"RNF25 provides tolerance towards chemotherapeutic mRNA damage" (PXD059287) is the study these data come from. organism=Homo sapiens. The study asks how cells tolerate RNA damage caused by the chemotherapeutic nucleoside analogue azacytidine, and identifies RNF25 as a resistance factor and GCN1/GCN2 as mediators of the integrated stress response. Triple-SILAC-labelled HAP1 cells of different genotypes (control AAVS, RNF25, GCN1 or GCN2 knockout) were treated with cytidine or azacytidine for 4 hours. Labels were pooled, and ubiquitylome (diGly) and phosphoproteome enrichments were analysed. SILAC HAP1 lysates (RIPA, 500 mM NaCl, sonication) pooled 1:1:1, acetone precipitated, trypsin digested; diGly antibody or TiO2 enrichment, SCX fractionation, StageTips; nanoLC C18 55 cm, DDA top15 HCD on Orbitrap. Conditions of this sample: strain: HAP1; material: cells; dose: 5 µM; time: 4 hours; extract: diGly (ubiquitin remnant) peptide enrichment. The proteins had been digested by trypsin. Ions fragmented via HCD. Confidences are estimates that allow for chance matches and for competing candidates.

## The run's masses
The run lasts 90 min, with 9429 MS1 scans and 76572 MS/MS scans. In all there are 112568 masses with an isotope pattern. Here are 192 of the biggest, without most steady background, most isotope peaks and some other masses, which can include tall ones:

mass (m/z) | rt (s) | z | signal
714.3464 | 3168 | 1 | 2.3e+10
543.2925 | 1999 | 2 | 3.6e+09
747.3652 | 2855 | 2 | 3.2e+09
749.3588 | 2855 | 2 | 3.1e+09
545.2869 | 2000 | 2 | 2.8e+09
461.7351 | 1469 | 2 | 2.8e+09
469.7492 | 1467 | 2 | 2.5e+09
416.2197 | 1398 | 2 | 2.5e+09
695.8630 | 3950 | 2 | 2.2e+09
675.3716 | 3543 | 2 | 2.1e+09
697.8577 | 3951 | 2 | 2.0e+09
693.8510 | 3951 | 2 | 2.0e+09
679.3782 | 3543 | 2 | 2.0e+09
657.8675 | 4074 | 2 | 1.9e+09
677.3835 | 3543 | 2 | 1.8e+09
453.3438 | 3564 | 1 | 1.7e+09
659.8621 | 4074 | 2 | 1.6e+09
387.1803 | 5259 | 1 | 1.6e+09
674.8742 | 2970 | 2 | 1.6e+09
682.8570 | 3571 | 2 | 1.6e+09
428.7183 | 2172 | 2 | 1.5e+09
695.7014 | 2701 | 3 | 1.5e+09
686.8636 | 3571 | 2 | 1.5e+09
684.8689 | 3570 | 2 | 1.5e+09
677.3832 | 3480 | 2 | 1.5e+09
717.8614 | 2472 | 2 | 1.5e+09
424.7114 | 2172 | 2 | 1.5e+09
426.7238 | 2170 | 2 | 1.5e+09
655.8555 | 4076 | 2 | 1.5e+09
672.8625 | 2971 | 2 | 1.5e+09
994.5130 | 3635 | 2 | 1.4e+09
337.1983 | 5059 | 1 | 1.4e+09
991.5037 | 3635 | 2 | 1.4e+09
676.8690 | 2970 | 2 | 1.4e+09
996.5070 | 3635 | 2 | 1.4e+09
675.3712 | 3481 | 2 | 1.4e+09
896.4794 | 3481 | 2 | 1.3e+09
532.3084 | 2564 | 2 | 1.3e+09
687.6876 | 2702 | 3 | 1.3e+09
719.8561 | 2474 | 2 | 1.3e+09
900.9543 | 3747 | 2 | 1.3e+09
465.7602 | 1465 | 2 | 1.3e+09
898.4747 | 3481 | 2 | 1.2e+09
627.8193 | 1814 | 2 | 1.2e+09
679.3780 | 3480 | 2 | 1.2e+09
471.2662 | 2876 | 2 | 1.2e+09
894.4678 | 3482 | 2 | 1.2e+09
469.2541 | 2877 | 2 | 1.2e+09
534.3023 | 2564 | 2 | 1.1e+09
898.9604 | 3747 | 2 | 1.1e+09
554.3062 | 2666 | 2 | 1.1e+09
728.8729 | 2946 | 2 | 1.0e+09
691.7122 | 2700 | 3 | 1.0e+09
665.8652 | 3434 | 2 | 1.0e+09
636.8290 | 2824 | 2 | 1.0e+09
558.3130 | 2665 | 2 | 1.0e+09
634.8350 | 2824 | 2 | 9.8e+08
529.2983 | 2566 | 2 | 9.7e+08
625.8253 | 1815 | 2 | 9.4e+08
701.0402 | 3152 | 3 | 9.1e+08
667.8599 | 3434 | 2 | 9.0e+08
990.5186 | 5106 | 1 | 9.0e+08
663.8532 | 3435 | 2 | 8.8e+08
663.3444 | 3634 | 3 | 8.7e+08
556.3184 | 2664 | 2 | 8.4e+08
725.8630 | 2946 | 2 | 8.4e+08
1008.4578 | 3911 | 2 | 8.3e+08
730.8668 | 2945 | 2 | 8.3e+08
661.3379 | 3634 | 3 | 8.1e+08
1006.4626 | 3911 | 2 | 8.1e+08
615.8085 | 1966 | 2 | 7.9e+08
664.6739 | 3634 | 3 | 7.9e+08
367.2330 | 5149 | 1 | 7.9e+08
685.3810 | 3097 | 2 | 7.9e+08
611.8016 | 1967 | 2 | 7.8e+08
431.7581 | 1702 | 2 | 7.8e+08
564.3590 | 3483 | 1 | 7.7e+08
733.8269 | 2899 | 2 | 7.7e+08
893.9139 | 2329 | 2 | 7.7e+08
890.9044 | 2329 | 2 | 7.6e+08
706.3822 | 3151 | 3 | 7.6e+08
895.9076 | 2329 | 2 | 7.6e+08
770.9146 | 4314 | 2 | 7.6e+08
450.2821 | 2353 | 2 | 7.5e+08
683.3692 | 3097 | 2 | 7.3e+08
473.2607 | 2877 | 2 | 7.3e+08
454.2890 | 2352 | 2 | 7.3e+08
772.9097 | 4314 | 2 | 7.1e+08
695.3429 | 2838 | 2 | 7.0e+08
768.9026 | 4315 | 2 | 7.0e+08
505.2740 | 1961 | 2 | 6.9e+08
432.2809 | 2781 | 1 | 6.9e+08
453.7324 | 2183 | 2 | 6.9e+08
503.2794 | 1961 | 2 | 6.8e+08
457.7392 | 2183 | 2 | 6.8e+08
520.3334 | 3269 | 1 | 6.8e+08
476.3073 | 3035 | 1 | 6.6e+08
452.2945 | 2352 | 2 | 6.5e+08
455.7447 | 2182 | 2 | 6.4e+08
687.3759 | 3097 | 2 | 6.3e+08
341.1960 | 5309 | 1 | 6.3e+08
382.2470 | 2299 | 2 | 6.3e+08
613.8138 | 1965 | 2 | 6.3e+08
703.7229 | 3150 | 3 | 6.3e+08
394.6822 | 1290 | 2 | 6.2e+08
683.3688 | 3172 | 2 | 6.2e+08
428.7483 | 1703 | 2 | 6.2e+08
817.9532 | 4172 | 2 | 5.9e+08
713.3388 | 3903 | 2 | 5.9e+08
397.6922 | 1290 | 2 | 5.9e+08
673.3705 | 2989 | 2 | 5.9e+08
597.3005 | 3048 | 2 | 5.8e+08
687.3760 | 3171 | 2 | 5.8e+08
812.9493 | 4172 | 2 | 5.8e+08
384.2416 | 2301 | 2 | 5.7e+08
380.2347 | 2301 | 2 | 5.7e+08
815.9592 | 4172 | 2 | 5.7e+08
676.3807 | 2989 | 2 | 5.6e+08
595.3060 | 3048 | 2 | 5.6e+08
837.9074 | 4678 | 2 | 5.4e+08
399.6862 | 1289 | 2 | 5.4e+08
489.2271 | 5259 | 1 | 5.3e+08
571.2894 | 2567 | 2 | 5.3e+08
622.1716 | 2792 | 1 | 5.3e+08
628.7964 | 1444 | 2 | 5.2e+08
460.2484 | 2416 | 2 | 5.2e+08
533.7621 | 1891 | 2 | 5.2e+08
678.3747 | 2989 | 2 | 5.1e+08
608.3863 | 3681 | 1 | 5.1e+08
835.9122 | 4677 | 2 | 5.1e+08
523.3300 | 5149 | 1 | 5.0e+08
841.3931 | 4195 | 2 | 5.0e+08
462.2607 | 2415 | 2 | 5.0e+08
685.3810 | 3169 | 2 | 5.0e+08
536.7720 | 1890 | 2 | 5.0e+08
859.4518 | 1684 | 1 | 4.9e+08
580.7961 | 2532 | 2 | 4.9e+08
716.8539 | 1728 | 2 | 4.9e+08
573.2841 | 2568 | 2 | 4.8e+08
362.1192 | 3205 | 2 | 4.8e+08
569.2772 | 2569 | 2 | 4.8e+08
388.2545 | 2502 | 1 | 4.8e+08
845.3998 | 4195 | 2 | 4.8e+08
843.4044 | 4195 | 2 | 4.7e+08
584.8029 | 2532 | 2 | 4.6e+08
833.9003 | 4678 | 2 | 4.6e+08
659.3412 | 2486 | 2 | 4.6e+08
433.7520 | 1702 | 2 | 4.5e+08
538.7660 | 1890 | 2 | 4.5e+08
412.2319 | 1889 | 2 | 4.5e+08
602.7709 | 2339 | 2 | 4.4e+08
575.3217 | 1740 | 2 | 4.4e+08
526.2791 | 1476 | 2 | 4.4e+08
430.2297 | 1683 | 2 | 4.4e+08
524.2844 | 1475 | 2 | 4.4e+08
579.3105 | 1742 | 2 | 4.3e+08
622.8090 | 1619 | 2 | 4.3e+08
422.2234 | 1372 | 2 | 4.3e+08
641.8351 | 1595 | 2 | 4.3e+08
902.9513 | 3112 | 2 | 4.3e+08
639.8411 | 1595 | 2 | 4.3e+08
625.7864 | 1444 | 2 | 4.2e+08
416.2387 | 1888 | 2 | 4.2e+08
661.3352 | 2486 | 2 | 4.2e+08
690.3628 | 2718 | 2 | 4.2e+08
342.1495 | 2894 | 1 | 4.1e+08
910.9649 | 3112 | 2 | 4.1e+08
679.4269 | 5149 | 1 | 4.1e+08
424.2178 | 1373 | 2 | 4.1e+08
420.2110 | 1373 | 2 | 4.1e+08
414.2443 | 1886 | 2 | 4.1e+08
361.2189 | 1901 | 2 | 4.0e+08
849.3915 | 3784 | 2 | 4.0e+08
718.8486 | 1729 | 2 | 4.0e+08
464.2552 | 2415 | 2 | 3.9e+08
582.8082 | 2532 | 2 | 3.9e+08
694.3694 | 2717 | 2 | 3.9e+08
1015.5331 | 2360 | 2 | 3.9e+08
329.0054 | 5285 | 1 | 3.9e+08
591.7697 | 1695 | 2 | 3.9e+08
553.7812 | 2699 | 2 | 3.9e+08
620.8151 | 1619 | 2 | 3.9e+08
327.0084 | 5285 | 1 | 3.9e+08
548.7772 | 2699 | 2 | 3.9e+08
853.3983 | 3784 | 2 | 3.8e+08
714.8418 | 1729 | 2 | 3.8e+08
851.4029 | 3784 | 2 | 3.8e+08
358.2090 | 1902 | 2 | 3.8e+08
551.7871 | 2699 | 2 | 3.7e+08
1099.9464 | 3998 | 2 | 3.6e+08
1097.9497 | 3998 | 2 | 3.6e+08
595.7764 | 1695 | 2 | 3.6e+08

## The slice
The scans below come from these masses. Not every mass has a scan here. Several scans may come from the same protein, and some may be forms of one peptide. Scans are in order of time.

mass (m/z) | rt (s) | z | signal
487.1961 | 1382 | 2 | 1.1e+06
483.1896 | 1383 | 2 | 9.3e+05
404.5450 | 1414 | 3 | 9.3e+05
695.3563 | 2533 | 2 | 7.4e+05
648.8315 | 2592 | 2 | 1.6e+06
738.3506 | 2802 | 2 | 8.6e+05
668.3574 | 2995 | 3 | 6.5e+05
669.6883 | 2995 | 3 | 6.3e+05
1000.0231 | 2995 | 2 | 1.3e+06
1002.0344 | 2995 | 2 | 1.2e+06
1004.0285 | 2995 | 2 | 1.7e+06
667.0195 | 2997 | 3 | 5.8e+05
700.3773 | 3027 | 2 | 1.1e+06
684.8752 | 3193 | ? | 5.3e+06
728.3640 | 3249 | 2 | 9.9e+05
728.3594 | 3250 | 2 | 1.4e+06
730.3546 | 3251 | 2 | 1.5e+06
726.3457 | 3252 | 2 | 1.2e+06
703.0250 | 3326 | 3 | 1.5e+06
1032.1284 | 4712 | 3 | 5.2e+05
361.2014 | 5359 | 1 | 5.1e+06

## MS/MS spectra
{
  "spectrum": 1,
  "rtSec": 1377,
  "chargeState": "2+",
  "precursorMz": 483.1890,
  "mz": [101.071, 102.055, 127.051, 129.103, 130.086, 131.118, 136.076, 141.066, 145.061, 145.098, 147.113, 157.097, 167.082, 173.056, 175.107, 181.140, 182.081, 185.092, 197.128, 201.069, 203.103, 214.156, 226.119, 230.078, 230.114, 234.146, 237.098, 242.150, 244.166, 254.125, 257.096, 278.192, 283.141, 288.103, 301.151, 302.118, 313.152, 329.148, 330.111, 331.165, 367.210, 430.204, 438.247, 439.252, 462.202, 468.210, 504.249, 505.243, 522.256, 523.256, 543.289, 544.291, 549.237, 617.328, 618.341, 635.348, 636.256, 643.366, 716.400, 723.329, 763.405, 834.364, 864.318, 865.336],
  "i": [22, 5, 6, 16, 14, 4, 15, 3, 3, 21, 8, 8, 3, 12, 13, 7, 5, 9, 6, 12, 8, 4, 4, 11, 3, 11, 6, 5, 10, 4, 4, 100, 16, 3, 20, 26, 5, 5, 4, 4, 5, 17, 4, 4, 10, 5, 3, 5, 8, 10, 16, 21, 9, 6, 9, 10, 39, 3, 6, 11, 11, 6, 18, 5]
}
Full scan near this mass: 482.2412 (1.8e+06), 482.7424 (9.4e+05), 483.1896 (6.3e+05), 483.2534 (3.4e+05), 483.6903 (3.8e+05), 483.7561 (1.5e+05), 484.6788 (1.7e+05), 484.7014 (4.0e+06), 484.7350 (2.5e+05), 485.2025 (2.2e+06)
Likeliest peptide: TC[+125.0477]SSC[+125.0477]SK (90%)
From: Zinc finger MYM-type protein 4 (ZMYM4, Q5VZL5)
Labelled peaks: 129.10 y1-H2O, 130.09 y1-NH3, 147.11 y1, 234.15 y2, 302.12 a2, 330.11 b2, 462.20 y3, 549.24 y4, 636.26 y5, 864.32 y6

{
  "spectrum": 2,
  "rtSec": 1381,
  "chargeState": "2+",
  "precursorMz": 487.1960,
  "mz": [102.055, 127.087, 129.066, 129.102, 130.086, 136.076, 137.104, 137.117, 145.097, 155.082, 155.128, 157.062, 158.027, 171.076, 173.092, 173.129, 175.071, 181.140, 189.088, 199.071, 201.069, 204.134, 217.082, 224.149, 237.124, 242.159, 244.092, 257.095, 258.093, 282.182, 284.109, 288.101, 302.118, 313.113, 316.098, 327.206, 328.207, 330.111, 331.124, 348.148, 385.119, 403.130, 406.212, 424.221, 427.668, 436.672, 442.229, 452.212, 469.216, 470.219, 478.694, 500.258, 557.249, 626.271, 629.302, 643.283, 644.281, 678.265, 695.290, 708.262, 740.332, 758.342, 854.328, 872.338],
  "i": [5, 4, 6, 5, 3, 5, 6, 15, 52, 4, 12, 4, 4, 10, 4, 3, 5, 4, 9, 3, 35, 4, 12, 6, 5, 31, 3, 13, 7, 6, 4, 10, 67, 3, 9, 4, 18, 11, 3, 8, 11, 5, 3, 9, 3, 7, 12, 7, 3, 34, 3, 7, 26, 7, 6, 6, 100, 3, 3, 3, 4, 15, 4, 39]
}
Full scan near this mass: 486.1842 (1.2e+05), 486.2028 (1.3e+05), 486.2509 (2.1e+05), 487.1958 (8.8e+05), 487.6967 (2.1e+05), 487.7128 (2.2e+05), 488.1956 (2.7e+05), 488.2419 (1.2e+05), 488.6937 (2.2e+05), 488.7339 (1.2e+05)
Compared with scan 1, the neutral mass is about 8.01 Da heavier. The peaks in common include scan 1's b2. Shifted by that mass: that scan's y1 to 155.13, y2 to 242.16, y3 to 470.22, y4 to 557.25, y5 to 644.28.
Likeliest peptide: TC[+125.0477]SSC[+125.0477]SK[+8.0142] (90%)
From: Zinc finger MYM-type protein 4 (ZMYM4, Q5VZL5)
Labelled peaks: 137.12 y1-H2O, 155.13 y1, 157.06 internal-SS-H2O, 175.07 internal-SS, 224.15 y2-H2O, 242.16 y2, 288.10 internal-C[+125.0477]S-CO, 302.12 a2, 316.10 internal-C[+125.0477]S, 330.11 b2, 385.12 internal-C[+125.0477]SS-H2O, 403.13 internal-C[+125.0477]SS, 427.67 y6-H2O^2, 436.67 y6^2, 470.22 y3, 557.25 y4, 626.27 y5-H2O, 644.28 y5, 854.33 y6-H2O, 872.34 y6

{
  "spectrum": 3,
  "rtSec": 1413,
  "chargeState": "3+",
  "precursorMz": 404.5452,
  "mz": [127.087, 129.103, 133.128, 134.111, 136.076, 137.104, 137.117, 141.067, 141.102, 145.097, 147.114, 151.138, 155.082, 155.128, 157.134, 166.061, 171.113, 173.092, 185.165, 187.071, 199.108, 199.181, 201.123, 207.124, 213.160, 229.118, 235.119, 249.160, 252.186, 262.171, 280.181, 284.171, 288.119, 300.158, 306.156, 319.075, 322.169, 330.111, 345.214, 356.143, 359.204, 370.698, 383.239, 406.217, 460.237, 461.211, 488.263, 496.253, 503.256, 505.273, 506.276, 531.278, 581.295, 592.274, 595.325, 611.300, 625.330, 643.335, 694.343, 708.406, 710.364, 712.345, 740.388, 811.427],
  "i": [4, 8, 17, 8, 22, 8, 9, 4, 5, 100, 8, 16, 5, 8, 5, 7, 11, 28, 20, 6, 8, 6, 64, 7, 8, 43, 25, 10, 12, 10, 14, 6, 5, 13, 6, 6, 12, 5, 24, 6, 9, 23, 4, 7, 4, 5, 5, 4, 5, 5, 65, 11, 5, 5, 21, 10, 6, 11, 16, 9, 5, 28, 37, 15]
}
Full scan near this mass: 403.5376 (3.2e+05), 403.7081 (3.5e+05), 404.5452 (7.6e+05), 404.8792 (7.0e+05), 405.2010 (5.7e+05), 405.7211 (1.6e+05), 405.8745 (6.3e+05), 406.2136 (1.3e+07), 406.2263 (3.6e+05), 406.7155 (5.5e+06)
Likeliest peptide: TADLAPHPEEK[Label:2H(4)] (99%)
From: Calcium uptake protein 1, mitochondrial (MICU1, Q9BPX6)
Labelled peaks: 133.13 y1-H2O, 134.11 y1-NH3, 145.10 a2, 151.14 y1, 155.08 b2-H2O, 173.09 b2, 187.07 internal-AD, 201.12 internal-DL-CO, 207.12 internal-PH-CO, 229.12 internal-DL, 235.12 internal-PH, 262.17 y2-H2O, 280.18 y2, 288.12 b3, 300.16 internal-ADL, 306.16 internal-APH, 322.17 y5^2, 356.14 internal-PEE, 370.70 y6^2, 406.22 y7^2, 461.21 internal-PHPE, 488.26 y4-H2O, 506.28 y4, 625.33 y5-H2O, 643.34 y5, 740.39 y6, 811.43 y7

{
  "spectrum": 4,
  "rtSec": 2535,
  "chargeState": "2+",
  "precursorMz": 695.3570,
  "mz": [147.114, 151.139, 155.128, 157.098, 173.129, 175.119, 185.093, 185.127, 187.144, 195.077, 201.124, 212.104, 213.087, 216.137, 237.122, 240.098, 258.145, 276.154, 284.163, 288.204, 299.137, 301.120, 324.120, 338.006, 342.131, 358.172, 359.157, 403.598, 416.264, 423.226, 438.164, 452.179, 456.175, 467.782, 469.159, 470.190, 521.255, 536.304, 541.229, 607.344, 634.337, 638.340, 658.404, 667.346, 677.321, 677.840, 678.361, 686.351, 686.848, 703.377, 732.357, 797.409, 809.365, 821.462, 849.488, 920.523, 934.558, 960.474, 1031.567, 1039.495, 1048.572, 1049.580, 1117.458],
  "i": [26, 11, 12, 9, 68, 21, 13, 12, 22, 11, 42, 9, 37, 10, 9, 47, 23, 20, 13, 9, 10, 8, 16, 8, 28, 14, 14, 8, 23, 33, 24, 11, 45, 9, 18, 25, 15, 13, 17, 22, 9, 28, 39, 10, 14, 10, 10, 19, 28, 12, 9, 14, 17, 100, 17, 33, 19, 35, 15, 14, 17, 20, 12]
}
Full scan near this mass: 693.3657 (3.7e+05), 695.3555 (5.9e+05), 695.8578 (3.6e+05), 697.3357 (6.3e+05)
Likeliest peptide: [Gln->pyro-Glu]-QQTDIYK[GG]QIR (99%)
From: KAT8 regulatory NSL complex subunit 1 (KANSL1, Q7Z3B3)
Labelled peaks: 175.12 y1, 212.10 a2, 240.10 b2, 288.20 y2, 324.12 b3-NH3, 416.26 y3, 438.16 b4-H2O, 456.18 b4, 467.78 y6^2, 658.40 y4, 686.35 precursor-H2O^2, 686.85 precursor-NH3^2, 821.46 y5, 934.56 y6, 1031.57 y7-H2O, 1049.58 y7

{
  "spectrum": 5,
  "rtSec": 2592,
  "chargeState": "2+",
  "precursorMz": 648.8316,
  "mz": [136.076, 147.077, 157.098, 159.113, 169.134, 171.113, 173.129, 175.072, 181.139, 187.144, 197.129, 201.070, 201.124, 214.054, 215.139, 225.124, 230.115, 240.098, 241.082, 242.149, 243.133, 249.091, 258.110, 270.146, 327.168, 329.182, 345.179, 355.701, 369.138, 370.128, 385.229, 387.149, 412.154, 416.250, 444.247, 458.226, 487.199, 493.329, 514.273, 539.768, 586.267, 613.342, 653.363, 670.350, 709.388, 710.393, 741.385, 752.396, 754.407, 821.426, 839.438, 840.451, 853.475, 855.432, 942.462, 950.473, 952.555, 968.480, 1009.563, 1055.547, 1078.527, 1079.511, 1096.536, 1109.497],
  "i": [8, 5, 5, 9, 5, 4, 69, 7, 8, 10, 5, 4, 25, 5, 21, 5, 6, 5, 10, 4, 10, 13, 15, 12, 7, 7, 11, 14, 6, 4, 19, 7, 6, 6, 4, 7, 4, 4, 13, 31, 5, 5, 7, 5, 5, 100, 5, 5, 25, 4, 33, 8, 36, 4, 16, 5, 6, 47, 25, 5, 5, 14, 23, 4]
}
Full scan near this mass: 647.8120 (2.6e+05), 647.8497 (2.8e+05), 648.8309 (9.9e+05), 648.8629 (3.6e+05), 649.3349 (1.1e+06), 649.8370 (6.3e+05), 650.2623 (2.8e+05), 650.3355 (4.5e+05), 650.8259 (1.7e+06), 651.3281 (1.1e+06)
Likeliest peptide: SLQEEPVEGFR[Label:13C(6)] (99%)
From: Ubiquitin-conjugating enzyme E2 R2 (UBE2R2, Q712K3)
Labelled peaks: 169.13 internal-PV-CO, 173.13 a2, 181.14 y1, 197.13 internal-PV, 201.12 b2, 230.12 internal-QE-CO, 240.10 internal-QE-H2O, 242.15 internal-LQ, 258.11 internal-QE, 329.18 b3, 355.70 y6^2, 369.14 internal-QEE-H2O, 385.23 y3, 387.15 internal-QEE, 458.23 b4, 514.27 y4, 539.77 y9-H2O^2, 613.34 y5, 710.39 y6, 821.43 y7-H2O, 839.44 y7, 950.47 y8-H2O, 968.48 y8, 1078.53 y9-H2O, 1079.51 y9-NH3, 1096.54 y9

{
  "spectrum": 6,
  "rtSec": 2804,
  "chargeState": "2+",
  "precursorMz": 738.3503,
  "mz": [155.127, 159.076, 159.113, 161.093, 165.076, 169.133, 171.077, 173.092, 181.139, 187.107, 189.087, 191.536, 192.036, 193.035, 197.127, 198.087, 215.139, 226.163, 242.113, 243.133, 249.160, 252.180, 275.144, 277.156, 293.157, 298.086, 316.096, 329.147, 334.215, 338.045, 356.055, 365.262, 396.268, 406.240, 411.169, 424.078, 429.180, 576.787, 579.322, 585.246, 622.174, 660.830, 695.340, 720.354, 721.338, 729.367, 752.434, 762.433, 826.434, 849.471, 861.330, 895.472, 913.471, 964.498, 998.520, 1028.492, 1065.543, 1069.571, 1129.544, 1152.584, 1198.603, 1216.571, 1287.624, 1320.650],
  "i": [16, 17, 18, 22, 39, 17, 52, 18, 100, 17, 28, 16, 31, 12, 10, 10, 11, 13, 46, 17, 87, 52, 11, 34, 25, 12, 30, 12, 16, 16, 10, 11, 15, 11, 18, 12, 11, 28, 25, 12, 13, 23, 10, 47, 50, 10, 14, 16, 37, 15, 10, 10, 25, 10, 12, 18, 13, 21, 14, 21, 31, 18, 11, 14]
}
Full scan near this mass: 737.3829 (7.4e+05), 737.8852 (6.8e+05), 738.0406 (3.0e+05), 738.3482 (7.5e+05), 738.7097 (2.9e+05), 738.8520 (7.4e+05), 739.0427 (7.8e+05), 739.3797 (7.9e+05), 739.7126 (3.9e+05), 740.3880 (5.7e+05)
Likeliest peptide: TSASTDSPWM[Oxidation]GLAK[Label:13C(6)15N(2)] (99%)
From: Zinc finger FYVE domain-containing protein 1 (ZFYVE1, Q9HBF4)
Labelled peaks: 155.13 y1, 161.09 a2, 171.08 b2-H2O, 189.09 b2, 226.16 y2, 242.11 b3-H2O, 329.15 b4-H2O, 396.27 y4, 762.43 y7-CH4SO, 826.43 y7, 849.47 y8-CH4SO, 913.47 y8, 964.50 y9-CH4SO, 1028.49 y9, 1065.54 y10-CH4SO, 1129.54 y10, 1216.57 y11, 1287.62 y12

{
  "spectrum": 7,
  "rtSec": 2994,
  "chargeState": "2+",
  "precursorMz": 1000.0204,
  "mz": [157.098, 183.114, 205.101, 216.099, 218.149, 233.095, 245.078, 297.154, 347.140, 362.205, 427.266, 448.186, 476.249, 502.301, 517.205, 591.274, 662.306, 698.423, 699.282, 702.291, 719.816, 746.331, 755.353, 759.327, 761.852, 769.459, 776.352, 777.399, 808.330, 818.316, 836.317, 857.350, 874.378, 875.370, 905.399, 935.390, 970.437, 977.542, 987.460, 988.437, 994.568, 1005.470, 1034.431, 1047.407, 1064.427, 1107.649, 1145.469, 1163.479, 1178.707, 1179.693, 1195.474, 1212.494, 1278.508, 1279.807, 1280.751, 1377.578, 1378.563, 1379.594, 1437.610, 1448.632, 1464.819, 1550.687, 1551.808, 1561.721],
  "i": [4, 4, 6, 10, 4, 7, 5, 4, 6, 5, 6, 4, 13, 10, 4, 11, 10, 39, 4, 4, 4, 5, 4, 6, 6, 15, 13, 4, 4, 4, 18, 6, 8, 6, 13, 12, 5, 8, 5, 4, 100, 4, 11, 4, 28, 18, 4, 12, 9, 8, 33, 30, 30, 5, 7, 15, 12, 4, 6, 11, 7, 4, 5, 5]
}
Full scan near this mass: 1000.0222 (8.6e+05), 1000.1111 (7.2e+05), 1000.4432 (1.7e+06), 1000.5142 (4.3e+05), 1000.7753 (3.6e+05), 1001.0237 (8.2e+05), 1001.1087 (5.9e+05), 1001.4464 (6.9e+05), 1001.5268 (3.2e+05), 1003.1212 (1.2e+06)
Likeliest peptide: TMNTSGQTALPQAPVNGLAK (99%)
From: KAT8 regulatory NSL complex subunit 1 (KANSL1, Q7Z3B3)
Labelled peaks: 205.10 a2, 218.15 y2, 233.10 b2, 297.15 internal-PQA, 347.14 b3, 448.19 b4, 502.30 y5, 517.21 b5-H2O, 698.42 y7, 702.29 b7-H2O, 769.46 y8, 874.38 b9-H2O, 875.37 b9-NH3, 977.54 y10-NH3, 987.46 b10-H2O, 988.44 b10-NH3, 994.57 y10, 1005.47 b10, 1107.65 y11, 1178.71 y12, 1464.82 y15

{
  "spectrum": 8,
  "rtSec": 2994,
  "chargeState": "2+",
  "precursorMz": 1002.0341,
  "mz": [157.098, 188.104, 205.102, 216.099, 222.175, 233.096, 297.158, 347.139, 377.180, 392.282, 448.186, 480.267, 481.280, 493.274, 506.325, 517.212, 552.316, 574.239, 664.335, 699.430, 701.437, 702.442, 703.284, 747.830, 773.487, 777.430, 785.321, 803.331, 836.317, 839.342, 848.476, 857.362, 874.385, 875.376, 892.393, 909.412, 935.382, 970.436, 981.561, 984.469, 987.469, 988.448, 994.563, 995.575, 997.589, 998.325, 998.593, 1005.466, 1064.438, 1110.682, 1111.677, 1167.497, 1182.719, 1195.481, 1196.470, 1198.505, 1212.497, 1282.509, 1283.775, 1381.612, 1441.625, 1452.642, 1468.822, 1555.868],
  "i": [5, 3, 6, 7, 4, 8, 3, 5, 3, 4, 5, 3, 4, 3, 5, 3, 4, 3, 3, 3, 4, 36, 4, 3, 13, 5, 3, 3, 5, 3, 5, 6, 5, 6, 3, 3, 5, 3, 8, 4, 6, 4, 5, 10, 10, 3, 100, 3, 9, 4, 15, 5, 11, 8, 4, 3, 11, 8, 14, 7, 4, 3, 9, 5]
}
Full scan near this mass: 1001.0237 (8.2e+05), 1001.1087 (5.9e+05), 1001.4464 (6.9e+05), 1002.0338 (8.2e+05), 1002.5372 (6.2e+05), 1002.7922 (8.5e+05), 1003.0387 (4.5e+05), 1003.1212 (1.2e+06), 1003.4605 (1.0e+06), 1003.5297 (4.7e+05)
Relative to scan 7, this peptide measures about 4.03 Da heavier. The peaks in common include scan 7's b2, b3, b4 and b10. Moved by the same mass: that scan's y2 to 222.18, y5 to 506.33, y7 to 702.44, y8 to 773.49, y10 to 998.59.
Likeliest peptide: TMNTSGQTALPQAPVNGLAK[Label:2H(4)] (99%)
From: KAT8 regulatory NSL complex subunit 1 (KANSL1, Q7Z3B3)
Labelled peaks: 188.10 internal-NT-CO, 205.10 a2, 216.10 internal-NT, 222.18 y2, 233.10 b2, 297.16 internal-PQA, 347.14 b3, 392.28 y4, 448.19 b4, 481.28 internal-PVNGL, 493.27 internal-PQAPV, 506.33 y5, 517.21 b5-H2O, 552.32 internal-PVNGLA, 574.24 b6-H2O, 702.44 y7, 703.28 b7-NH3, 773.49 y8, 803.33 b8-H2O, 874.39 b9-H2O, 892.39 b9, 981.56 y10-NH3, 987.47 b10-H2O, 988.45 b10-NH3, 998.59 y10, 1005.47 b10, 1111.68 y11, 1182.72 y12, 1283.78 y13, 1468.82 y15, 1555.87 y16

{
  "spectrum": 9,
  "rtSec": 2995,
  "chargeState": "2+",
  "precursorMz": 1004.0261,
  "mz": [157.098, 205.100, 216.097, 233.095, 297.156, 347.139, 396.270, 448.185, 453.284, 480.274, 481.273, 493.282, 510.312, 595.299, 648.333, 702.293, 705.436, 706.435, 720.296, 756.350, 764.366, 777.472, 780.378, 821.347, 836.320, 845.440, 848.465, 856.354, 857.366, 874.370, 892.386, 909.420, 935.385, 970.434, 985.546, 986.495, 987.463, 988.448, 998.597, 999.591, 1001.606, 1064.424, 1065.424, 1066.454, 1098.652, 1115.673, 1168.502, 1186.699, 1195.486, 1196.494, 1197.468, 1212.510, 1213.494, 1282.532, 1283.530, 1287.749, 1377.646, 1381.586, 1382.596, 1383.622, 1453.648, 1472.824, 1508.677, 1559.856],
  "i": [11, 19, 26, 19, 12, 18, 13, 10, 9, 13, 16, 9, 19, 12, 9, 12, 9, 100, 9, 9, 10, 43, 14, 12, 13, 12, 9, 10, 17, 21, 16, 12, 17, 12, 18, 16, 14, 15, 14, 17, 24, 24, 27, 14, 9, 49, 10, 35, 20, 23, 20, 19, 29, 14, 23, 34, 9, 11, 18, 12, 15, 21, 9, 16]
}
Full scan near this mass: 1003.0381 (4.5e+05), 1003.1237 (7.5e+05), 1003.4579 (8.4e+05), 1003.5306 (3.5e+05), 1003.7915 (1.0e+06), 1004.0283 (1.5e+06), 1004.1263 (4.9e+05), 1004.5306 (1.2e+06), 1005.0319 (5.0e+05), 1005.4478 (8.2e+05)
Relative to scan 7, the neutral mass is about 8.01 Da heavier. Shared peaks include scan 7's b2, b3 and b4. Shifted by that mass: that scan's y5 to 510.31, y7 to 706.44, y8 to 777.47, y11 to 1115.67, y12 to 1186.70.
Likeliest peptide: TMNTSGQTALPQAPVNGLAK[Label:13C(6)15N(2)] (99%)
From: KAT8 regulatory NSL complex subunit 1 (KANSL1, Q7Z3B3)
Labelled peaks: 205.10 a2, 216.10 internal-NT, 233.10 b2, 297.16 internal-PQA, 347.14 b3, 396.27 y4, 448.19 b4, 481.27 internal-PVNGL, 493.28 y5-NH3, 510.31 y5, 702.29 b7-H2O, 706.44 y7, 720.30 b7, 777.47 y8, 821.35 b8, 874.37 b9-H2O, 892.39 b9, 985.55 y10-NH3, 987.46 b10-H2O, 988.45 b10-NH3, 1098.65 y11-NH3, 1115.67 y11, 1186.70 y12, 1287.75 y13, 1472.82 y15, 1559.86 y16

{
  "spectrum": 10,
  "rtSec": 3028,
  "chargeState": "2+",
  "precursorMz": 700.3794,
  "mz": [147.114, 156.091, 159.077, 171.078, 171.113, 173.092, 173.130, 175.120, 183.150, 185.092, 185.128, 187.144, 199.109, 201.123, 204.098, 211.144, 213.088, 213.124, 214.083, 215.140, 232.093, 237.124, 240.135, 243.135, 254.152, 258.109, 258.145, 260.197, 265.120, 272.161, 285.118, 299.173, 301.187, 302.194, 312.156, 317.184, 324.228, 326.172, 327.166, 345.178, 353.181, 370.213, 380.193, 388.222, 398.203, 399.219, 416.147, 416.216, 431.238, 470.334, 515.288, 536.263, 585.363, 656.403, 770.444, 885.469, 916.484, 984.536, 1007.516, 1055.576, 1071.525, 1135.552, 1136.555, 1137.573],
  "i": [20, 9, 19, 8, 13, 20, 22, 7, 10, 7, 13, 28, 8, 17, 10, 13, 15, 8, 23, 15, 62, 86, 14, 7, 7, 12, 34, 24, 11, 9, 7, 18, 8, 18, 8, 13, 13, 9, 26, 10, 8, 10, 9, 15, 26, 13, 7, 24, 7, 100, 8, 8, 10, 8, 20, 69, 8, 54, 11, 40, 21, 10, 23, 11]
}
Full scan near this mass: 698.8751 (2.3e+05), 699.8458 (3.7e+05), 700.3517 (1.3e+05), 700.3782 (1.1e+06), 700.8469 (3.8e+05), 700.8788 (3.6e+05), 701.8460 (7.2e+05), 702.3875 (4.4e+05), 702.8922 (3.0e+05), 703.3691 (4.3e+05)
Likeliest peptide: SGSLAVDNADPILK (99%)
From: Glycogen debranching enzyme (AGL, P35573)
Labelled peaks: 147.11 y1, 171.11 internal-AV, 173.13 internal-SL-CO, 183.15 internal-PI-CO, 185.09 internal-DP-CO, 185.13 internal-LA, 201.12 internal-SL, 204.10 a3, 211.14 internal-PI, 213.09 internal-DP, 214.08 b3-H2O, 232.09 b3, 240.14 internal-GSL-H2O, 254.15 internal-SLA-H2O, 258.15 internal-GSL, 260.20 y2, 272.16 internal-SLA, 317.18 a4, 324.23 internal-PIL, 326.17 internal-DPI, 327.17 b4-H2O, 345.18 b4, 388.22 a5, 398.20 b5-H2O, 416.22 b5, 470.33 y4, 515.29 b6, 585.36 y5, 656.40 y6, 770.44 y7, 885.47 y8, 984.54 y9, 1055.58 y10

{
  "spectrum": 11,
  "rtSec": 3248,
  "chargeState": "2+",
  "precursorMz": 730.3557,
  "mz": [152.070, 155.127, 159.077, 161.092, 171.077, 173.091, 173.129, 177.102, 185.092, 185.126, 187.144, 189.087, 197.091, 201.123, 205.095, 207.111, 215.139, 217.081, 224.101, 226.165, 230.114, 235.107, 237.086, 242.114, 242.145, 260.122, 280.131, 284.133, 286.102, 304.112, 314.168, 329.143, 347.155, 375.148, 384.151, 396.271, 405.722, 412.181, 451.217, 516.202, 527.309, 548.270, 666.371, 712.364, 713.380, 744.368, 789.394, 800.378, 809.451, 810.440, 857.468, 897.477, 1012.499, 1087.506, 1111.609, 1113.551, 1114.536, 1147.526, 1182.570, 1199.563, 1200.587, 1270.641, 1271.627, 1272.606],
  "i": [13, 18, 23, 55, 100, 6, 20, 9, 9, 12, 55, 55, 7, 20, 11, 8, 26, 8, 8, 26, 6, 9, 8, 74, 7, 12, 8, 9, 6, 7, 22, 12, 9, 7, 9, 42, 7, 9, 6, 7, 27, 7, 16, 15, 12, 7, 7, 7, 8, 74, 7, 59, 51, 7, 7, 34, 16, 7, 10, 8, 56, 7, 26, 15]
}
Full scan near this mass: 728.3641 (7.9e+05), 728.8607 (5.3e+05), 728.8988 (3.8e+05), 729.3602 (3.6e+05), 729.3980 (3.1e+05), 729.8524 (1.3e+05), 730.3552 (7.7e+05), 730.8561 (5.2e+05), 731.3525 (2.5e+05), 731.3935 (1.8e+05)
Relative to scan 6, the neutral mass is about 15.99 Da lighter. The peaks in common include that scan's b2, y1, y2 and y4. Moved by the same mass: scan 6's y7 to 810.44, y8 to 897.48, y9 to 1012.50, y10 to 1113.55, y11 to 1200.59.
Likeliest peptide: TSASTDSPWMGLAK[Label:13C(6)15N(2)] (99%)
From: Zinc finger FYVE domain-containing protein 1 (ZFYVE1, Q9HBF4)
Labelled peaks: 155.13 y1, 159.08 internal-SA, 161.09 a2, 171.08 b2-H2O, 185.09 internal-SP, 189.09 b2, 217.08 internal-TD, 226.17 y2, 242.11 b3-H2O, 260.12 b3, 286.10 internal-STD-H2O, 304.11 internal-STD, 329.14 b4-H2O, 347.16 b4, 375.15 internal-WMG, 396.27 y4, 405.72 y7^2, 527.31 y5, 548.27 y10-H2O^2, 713.38 y6, 810.44 y7, 897.48 y8, 1012.50 y9, 1113.55 y10, 1182.57 y11-H2O, 1200.59 y11, 1271.63 y12

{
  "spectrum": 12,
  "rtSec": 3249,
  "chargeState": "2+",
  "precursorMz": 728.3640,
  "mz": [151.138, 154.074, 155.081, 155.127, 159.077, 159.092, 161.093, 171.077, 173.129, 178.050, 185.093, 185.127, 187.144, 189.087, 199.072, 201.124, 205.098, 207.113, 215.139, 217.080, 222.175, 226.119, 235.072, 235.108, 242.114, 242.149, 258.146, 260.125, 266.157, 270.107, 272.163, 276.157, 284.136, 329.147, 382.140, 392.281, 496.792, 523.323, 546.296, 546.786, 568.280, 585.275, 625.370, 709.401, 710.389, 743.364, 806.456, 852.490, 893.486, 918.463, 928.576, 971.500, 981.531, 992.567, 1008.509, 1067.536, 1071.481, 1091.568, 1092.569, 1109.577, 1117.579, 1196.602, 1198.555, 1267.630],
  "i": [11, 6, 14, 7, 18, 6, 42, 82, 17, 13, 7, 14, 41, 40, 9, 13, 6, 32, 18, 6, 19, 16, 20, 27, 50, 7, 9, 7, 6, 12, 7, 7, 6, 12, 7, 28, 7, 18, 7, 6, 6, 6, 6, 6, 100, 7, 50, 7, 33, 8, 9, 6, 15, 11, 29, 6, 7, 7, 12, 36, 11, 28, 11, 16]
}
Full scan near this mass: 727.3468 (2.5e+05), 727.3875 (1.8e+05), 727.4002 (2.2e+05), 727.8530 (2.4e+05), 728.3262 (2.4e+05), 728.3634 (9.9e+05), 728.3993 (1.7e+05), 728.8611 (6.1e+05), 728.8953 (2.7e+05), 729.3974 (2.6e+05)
Compared with scan 11, the neutral mass is about 3.98 Da lighter. Recurring here: that scan's b2 and b3. Moved by the same mass: scan 11's y1 to 151.14, y2 to 222.18, y4 to 392.28, y5 to 523.32, y6 to 709.40.
Likeliest peptide: TSASTDSPWMGLAK[Label:2H(4)] (90%)
From: Zinc finger FYVE domain-containing protein 1 (ZFYVE1, Q9HBF4)
Labelled peaks: 151.14 y1, 159.08 internal-SA, 159.09 W immonium, 161.09 a2, 171.08 b2-H2O, 185.09 internal-SP, 185.13 internal-LA, 189.09 b2, 199.07 internal-TD-H2O, 217.08 internal-TD, 222.18 y2, 242.11 b3-H2O, 242.15 internal-GLA, 260.13 b3, 329.15 b4-H2O, 392.28 y4, 523.32 y5, 709.40 y6, 806.46 y7, 893.49 y8, 1008.51 y9, 1196.60 y11, 1267.63 y12

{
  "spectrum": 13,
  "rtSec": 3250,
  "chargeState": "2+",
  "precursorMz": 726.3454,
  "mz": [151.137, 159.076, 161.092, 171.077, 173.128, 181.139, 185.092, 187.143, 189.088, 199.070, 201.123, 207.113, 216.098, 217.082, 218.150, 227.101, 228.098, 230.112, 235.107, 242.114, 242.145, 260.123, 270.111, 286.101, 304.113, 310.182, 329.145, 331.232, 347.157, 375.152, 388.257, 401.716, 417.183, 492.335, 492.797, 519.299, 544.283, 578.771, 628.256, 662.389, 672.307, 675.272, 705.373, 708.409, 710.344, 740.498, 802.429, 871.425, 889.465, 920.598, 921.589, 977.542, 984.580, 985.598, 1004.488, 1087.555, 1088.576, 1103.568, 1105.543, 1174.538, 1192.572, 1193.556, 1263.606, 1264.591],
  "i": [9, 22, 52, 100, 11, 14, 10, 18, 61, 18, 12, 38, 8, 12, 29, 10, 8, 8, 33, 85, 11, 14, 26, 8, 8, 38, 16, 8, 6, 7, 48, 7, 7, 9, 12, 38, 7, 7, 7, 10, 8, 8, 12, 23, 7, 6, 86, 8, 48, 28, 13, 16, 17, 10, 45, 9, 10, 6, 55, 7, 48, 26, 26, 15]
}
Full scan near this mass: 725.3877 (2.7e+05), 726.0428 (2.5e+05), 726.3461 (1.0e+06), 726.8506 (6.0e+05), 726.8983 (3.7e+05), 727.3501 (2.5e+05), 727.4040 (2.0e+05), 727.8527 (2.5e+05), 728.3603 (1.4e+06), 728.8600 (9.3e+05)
Compared with scan 12, this peptide measures about 4.04 Da lighter. Recurring here: that scan's b2 and b3. Moved by the same mass: scan 12's y5 to 519.30, y6 to 705.37, y7 to 802.43, y8 to 889.47, y9 to 1004.49.
Likeliest peptide: TSASTDSPWMGLAK (99%)
From: Zinc finger FYVE domain-containing protein 1 (ZFYVE1, Q9HBF4)
Labelled peaks: 159.08 internal-SA, 161.09 a2, 171.08 b2-H2O, 185.09 internal-SP, 189.09 b2, 199.07 internal-TD-H2O, 201.12 y2-NH3, 217.08 internal-TD, 218.15 y2, 242.11 b3-H2O, 260.12 b3, 286.10 internal-STD-H2O, 304.11 internal-STD, 329.15 b4-H2O, 331.23 y3, 347.16 b4, 375.15 internal-WMG, 388.26 y4, 401.72 y7^2, 519.30 y5, 705.37 y6, 802.43 y7, 889.47 y8, 1004.49 y9, 1105.54 y10, 1174.54 y11-H2O, 1192.57 y11, 1263.61 y12

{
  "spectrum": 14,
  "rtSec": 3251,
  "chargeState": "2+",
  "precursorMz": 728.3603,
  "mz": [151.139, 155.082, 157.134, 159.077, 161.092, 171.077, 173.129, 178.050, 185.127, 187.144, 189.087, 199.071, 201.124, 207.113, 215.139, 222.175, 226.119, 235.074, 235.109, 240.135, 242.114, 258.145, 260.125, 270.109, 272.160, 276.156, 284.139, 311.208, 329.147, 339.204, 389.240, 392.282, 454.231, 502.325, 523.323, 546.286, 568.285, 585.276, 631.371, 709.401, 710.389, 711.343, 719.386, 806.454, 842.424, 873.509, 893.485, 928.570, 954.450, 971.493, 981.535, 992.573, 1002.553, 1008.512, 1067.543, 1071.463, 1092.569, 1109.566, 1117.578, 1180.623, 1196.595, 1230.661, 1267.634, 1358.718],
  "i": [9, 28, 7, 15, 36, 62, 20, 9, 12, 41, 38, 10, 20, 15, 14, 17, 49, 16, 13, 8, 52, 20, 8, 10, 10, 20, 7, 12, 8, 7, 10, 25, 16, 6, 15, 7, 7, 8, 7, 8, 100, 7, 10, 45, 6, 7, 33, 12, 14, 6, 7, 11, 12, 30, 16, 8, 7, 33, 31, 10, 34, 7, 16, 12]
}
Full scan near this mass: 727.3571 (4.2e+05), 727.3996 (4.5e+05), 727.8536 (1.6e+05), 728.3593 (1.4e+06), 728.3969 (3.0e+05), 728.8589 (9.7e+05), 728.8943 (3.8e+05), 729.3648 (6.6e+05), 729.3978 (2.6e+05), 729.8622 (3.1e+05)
Same precursor as scan 12 and at about the same time. Recurring here: that scan's y4, y5, y6, y7, y8, y9, y11 and y12.
Likeliest peptide: TSASTDSPWMGLAK[Label:2H(4)] (99%)
From: Zinc finger FYVE domain-containing protein 1 (ZFYVE1, Q9HBF4)
Labelled peaks: 151.14 y1, 157.13 internal-LA-CO, 159.08 internal-SA, 161.09 a2, 171.08 b2-H2O, 185.13 internal-LA, 189.09 b2, 222.18 y2, 242.11 b3-H2O, 260.13 b3, 284.14 internal-PW, 329.15 b4-H2O, 392.28 y4, 523.32 y5, 546.29 y10-H2O^2, 709.40 y6, 806.45 y7, 893.49 y8, 1008.51 y9, 1109.57 y10, 1196.60 y11, 1267.63 y12

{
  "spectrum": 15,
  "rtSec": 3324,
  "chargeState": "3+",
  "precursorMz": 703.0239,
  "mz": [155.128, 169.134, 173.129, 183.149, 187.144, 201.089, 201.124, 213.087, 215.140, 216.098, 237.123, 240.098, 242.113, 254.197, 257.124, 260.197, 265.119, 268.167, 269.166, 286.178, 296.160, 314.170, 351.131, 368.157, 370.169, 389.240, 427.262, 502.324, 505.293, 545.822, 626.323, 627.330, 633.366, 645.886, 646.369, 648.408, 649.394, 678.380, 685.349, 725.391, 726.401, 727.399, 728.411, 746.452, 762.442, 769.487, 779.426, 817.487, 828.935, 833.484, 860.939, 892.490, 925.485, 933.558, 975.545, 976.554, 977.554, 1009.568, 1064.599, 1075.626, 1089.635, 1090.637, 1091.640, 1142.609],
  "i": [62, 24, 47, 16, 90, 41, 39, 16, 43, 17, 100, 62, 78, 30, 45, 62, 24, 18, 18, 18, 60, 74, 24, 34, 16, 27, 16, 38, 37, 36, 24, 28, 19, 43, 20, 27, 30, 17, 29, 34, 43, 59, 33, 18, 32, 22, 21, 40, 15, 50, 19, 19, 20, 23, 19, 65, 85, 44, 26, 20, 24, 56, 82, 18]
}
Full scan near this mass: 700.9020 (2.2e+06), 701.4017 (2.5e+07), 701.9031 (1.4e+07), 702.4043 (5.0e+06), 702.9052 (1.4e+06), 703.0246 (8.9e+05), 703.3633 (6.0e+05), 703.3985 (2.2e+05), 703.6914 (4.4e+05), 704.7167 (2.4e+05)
Likeliest peptide: [Acetyl]-AQQQM[Oxidation]TSSQK[GG]ALMLELK (75%) or [Acetyl]-AQQQMTSSQK[GG]ALM[Oxidation]LELK (15%)
From: Ubiquitin-conjugating enzyme E2 R2 (UBE2R2, Q712K3)
Labelled peaks under the best match: 242.11 b2, 260.20 y2, 370.17 b3, 389.24 y3, 502.32 y4, 633.37 y5, 746.45 y6, 817.49 y7, 860.94 y14-NH3^2

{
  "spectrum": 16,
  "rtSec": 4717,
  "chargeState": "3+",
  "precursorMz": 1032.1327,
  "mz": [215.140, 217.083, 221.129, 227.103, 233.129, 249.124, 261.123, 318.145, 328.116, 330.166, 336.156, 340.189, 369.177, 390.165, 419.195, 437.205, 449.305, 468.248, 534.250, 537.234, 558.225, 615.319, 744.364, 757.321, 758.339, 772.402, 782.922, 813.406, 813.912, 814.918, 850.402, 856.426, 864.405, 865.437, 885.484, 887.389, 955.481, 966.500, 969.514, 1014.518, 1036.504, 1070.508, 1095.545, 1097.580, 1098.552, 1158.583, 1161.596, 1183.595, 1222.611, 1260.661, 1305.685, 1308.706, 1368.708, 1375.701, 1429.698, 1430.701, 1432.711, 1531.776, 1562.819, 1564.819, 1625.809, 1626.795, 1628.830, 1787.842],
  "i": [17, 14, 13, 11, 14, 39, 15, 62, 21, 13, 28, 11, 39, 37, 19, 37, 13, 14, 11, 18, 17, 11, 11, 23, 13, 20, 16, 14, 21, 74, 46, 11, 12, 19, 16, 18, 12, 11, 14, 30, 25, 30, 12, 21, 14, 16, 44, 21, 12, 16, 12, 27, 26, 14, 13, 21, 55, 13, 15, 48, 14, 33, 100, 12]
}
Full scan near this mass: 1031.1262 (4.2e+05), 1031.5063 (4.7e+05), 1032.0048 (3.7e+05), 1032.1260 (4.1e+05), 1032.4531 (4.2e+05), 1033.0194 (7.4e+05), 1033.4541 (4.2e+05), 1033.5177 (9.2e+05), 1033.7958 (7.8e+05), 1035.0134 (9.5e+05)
Likeliest peptide: TLDPDDMVYC[+125.0477]GIYDNALDNDNYNLAK[+4.0251] (85%)
From: Glycogen debranching enzyme (AGL, P35573)
Labelled peaks: 215.14 b2, 330.17 b3, 449.31 y4, 887.39 b8, 955.48 y8, 1070.51 y9, 1183.60 y10

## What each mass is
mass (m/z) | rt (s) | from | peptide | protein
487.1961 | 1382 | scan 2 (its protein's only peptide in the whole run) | TC[+125.0477]SSC[+125.0477]SK[+8.0142] | ZMYM4 (rests on one peptide)
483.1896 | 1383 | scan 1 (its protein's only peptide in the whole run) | TC[+125.0477]SSC[+125.0477]SK | ZMYM4 (rests on one peptide)
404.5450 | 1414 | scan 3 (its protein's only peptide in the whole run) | TADLAPHPEEK[Label:2H(4)] | MICU1 (rests on one peptide)
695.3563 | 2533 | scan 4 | [Gln->pyro-Glu]-QQTDIYK[GG]QIR | KANSL1
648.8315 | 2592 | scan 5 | SLQEEPVEGFR[Label:13C(6)] | UBE2R2
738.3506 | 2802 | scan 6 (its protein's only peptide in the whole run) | TSASTDSPWM[Oxidation]GLAK[Label:13C(6)15N(2)] | ZFYVE1 (rests on one peptide)
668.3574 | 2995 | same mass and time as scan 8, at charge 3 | TMNTSGQTALPQAPVNGLAK[Label:2H(4)] | KANSL1
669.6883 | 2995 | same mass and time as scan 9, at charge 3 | TMNTSGQTALPQAPVNGLAK[Label:13C(6)15N(2)] | KANSL1
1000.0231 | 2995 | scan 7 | TMNTSGQTALPQAPVNGLAK | KANSL1
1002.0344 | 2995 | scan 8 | TMNTSGQTALPQAPVNGLAK[Label:2H(4)] | KANSL1
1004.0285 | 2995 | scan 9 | TMNTSGQTALPQAPVNGLAK[Label:13C(6)15N(2)] | KANSL1
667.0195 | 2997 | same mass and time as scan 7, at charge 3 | TMNTSGQTALPQAPVNGLAK | KANSL1
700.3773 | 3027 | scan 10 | SGSLAVDNADPILK | AGL
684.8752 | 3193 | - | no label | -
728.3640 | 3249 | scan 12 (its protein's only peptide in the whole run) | TSASTDSPWMGLAK[Label:2H(4)] | ZFYVE1 (rests on one peptide)
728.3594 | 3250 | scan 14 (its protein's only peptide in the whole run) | TSASTDSPWMGLAK[Label:2H(4)] | ZFYVE1 (rests on one peptide)
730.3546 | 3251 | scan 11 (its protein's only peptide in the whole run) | TSASTDSPWMGLAK[Label:13C(6)15N(2)] | ZFYVE1 (rests on one peptide)
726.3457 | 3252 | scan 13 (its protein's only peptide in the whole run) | TSASTDSPWMGLAK | ZFYVE1 (rests on one peptide)
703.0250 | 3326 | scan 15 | [Acetyl]-AQQQM[Oxidation]TSSQK[GG]ALMLELK (site uncertain) | UBE2R2
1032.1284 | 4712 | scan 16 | TLDPDDMVYC[+125.0477]GIYDNALDNDNYNLAK[+4.0251] | AGL
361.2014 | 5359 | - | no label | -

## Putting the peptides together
- Scans 4, 7, 8 and 9: 2 peptides of KAT8 regulatory NSL complex subunit 1 (KANSL1, Q7Z3B3). These scans cover residues 140-159 and 465-474 of its 1105 residues.
- Scans 5 and 15: 2 peptides of Ubiquitin-conjugating enzyme E2 R2 (UBE2R2, Q712K3). These scans cover residues 2-29 of its 238 residues.
- Scans 10 and 16: 2 peptides of Glycogen debranching enzyme (AGL, P35573). These scans cover residues 876-889 and 1416-1441 of its 1532 residues.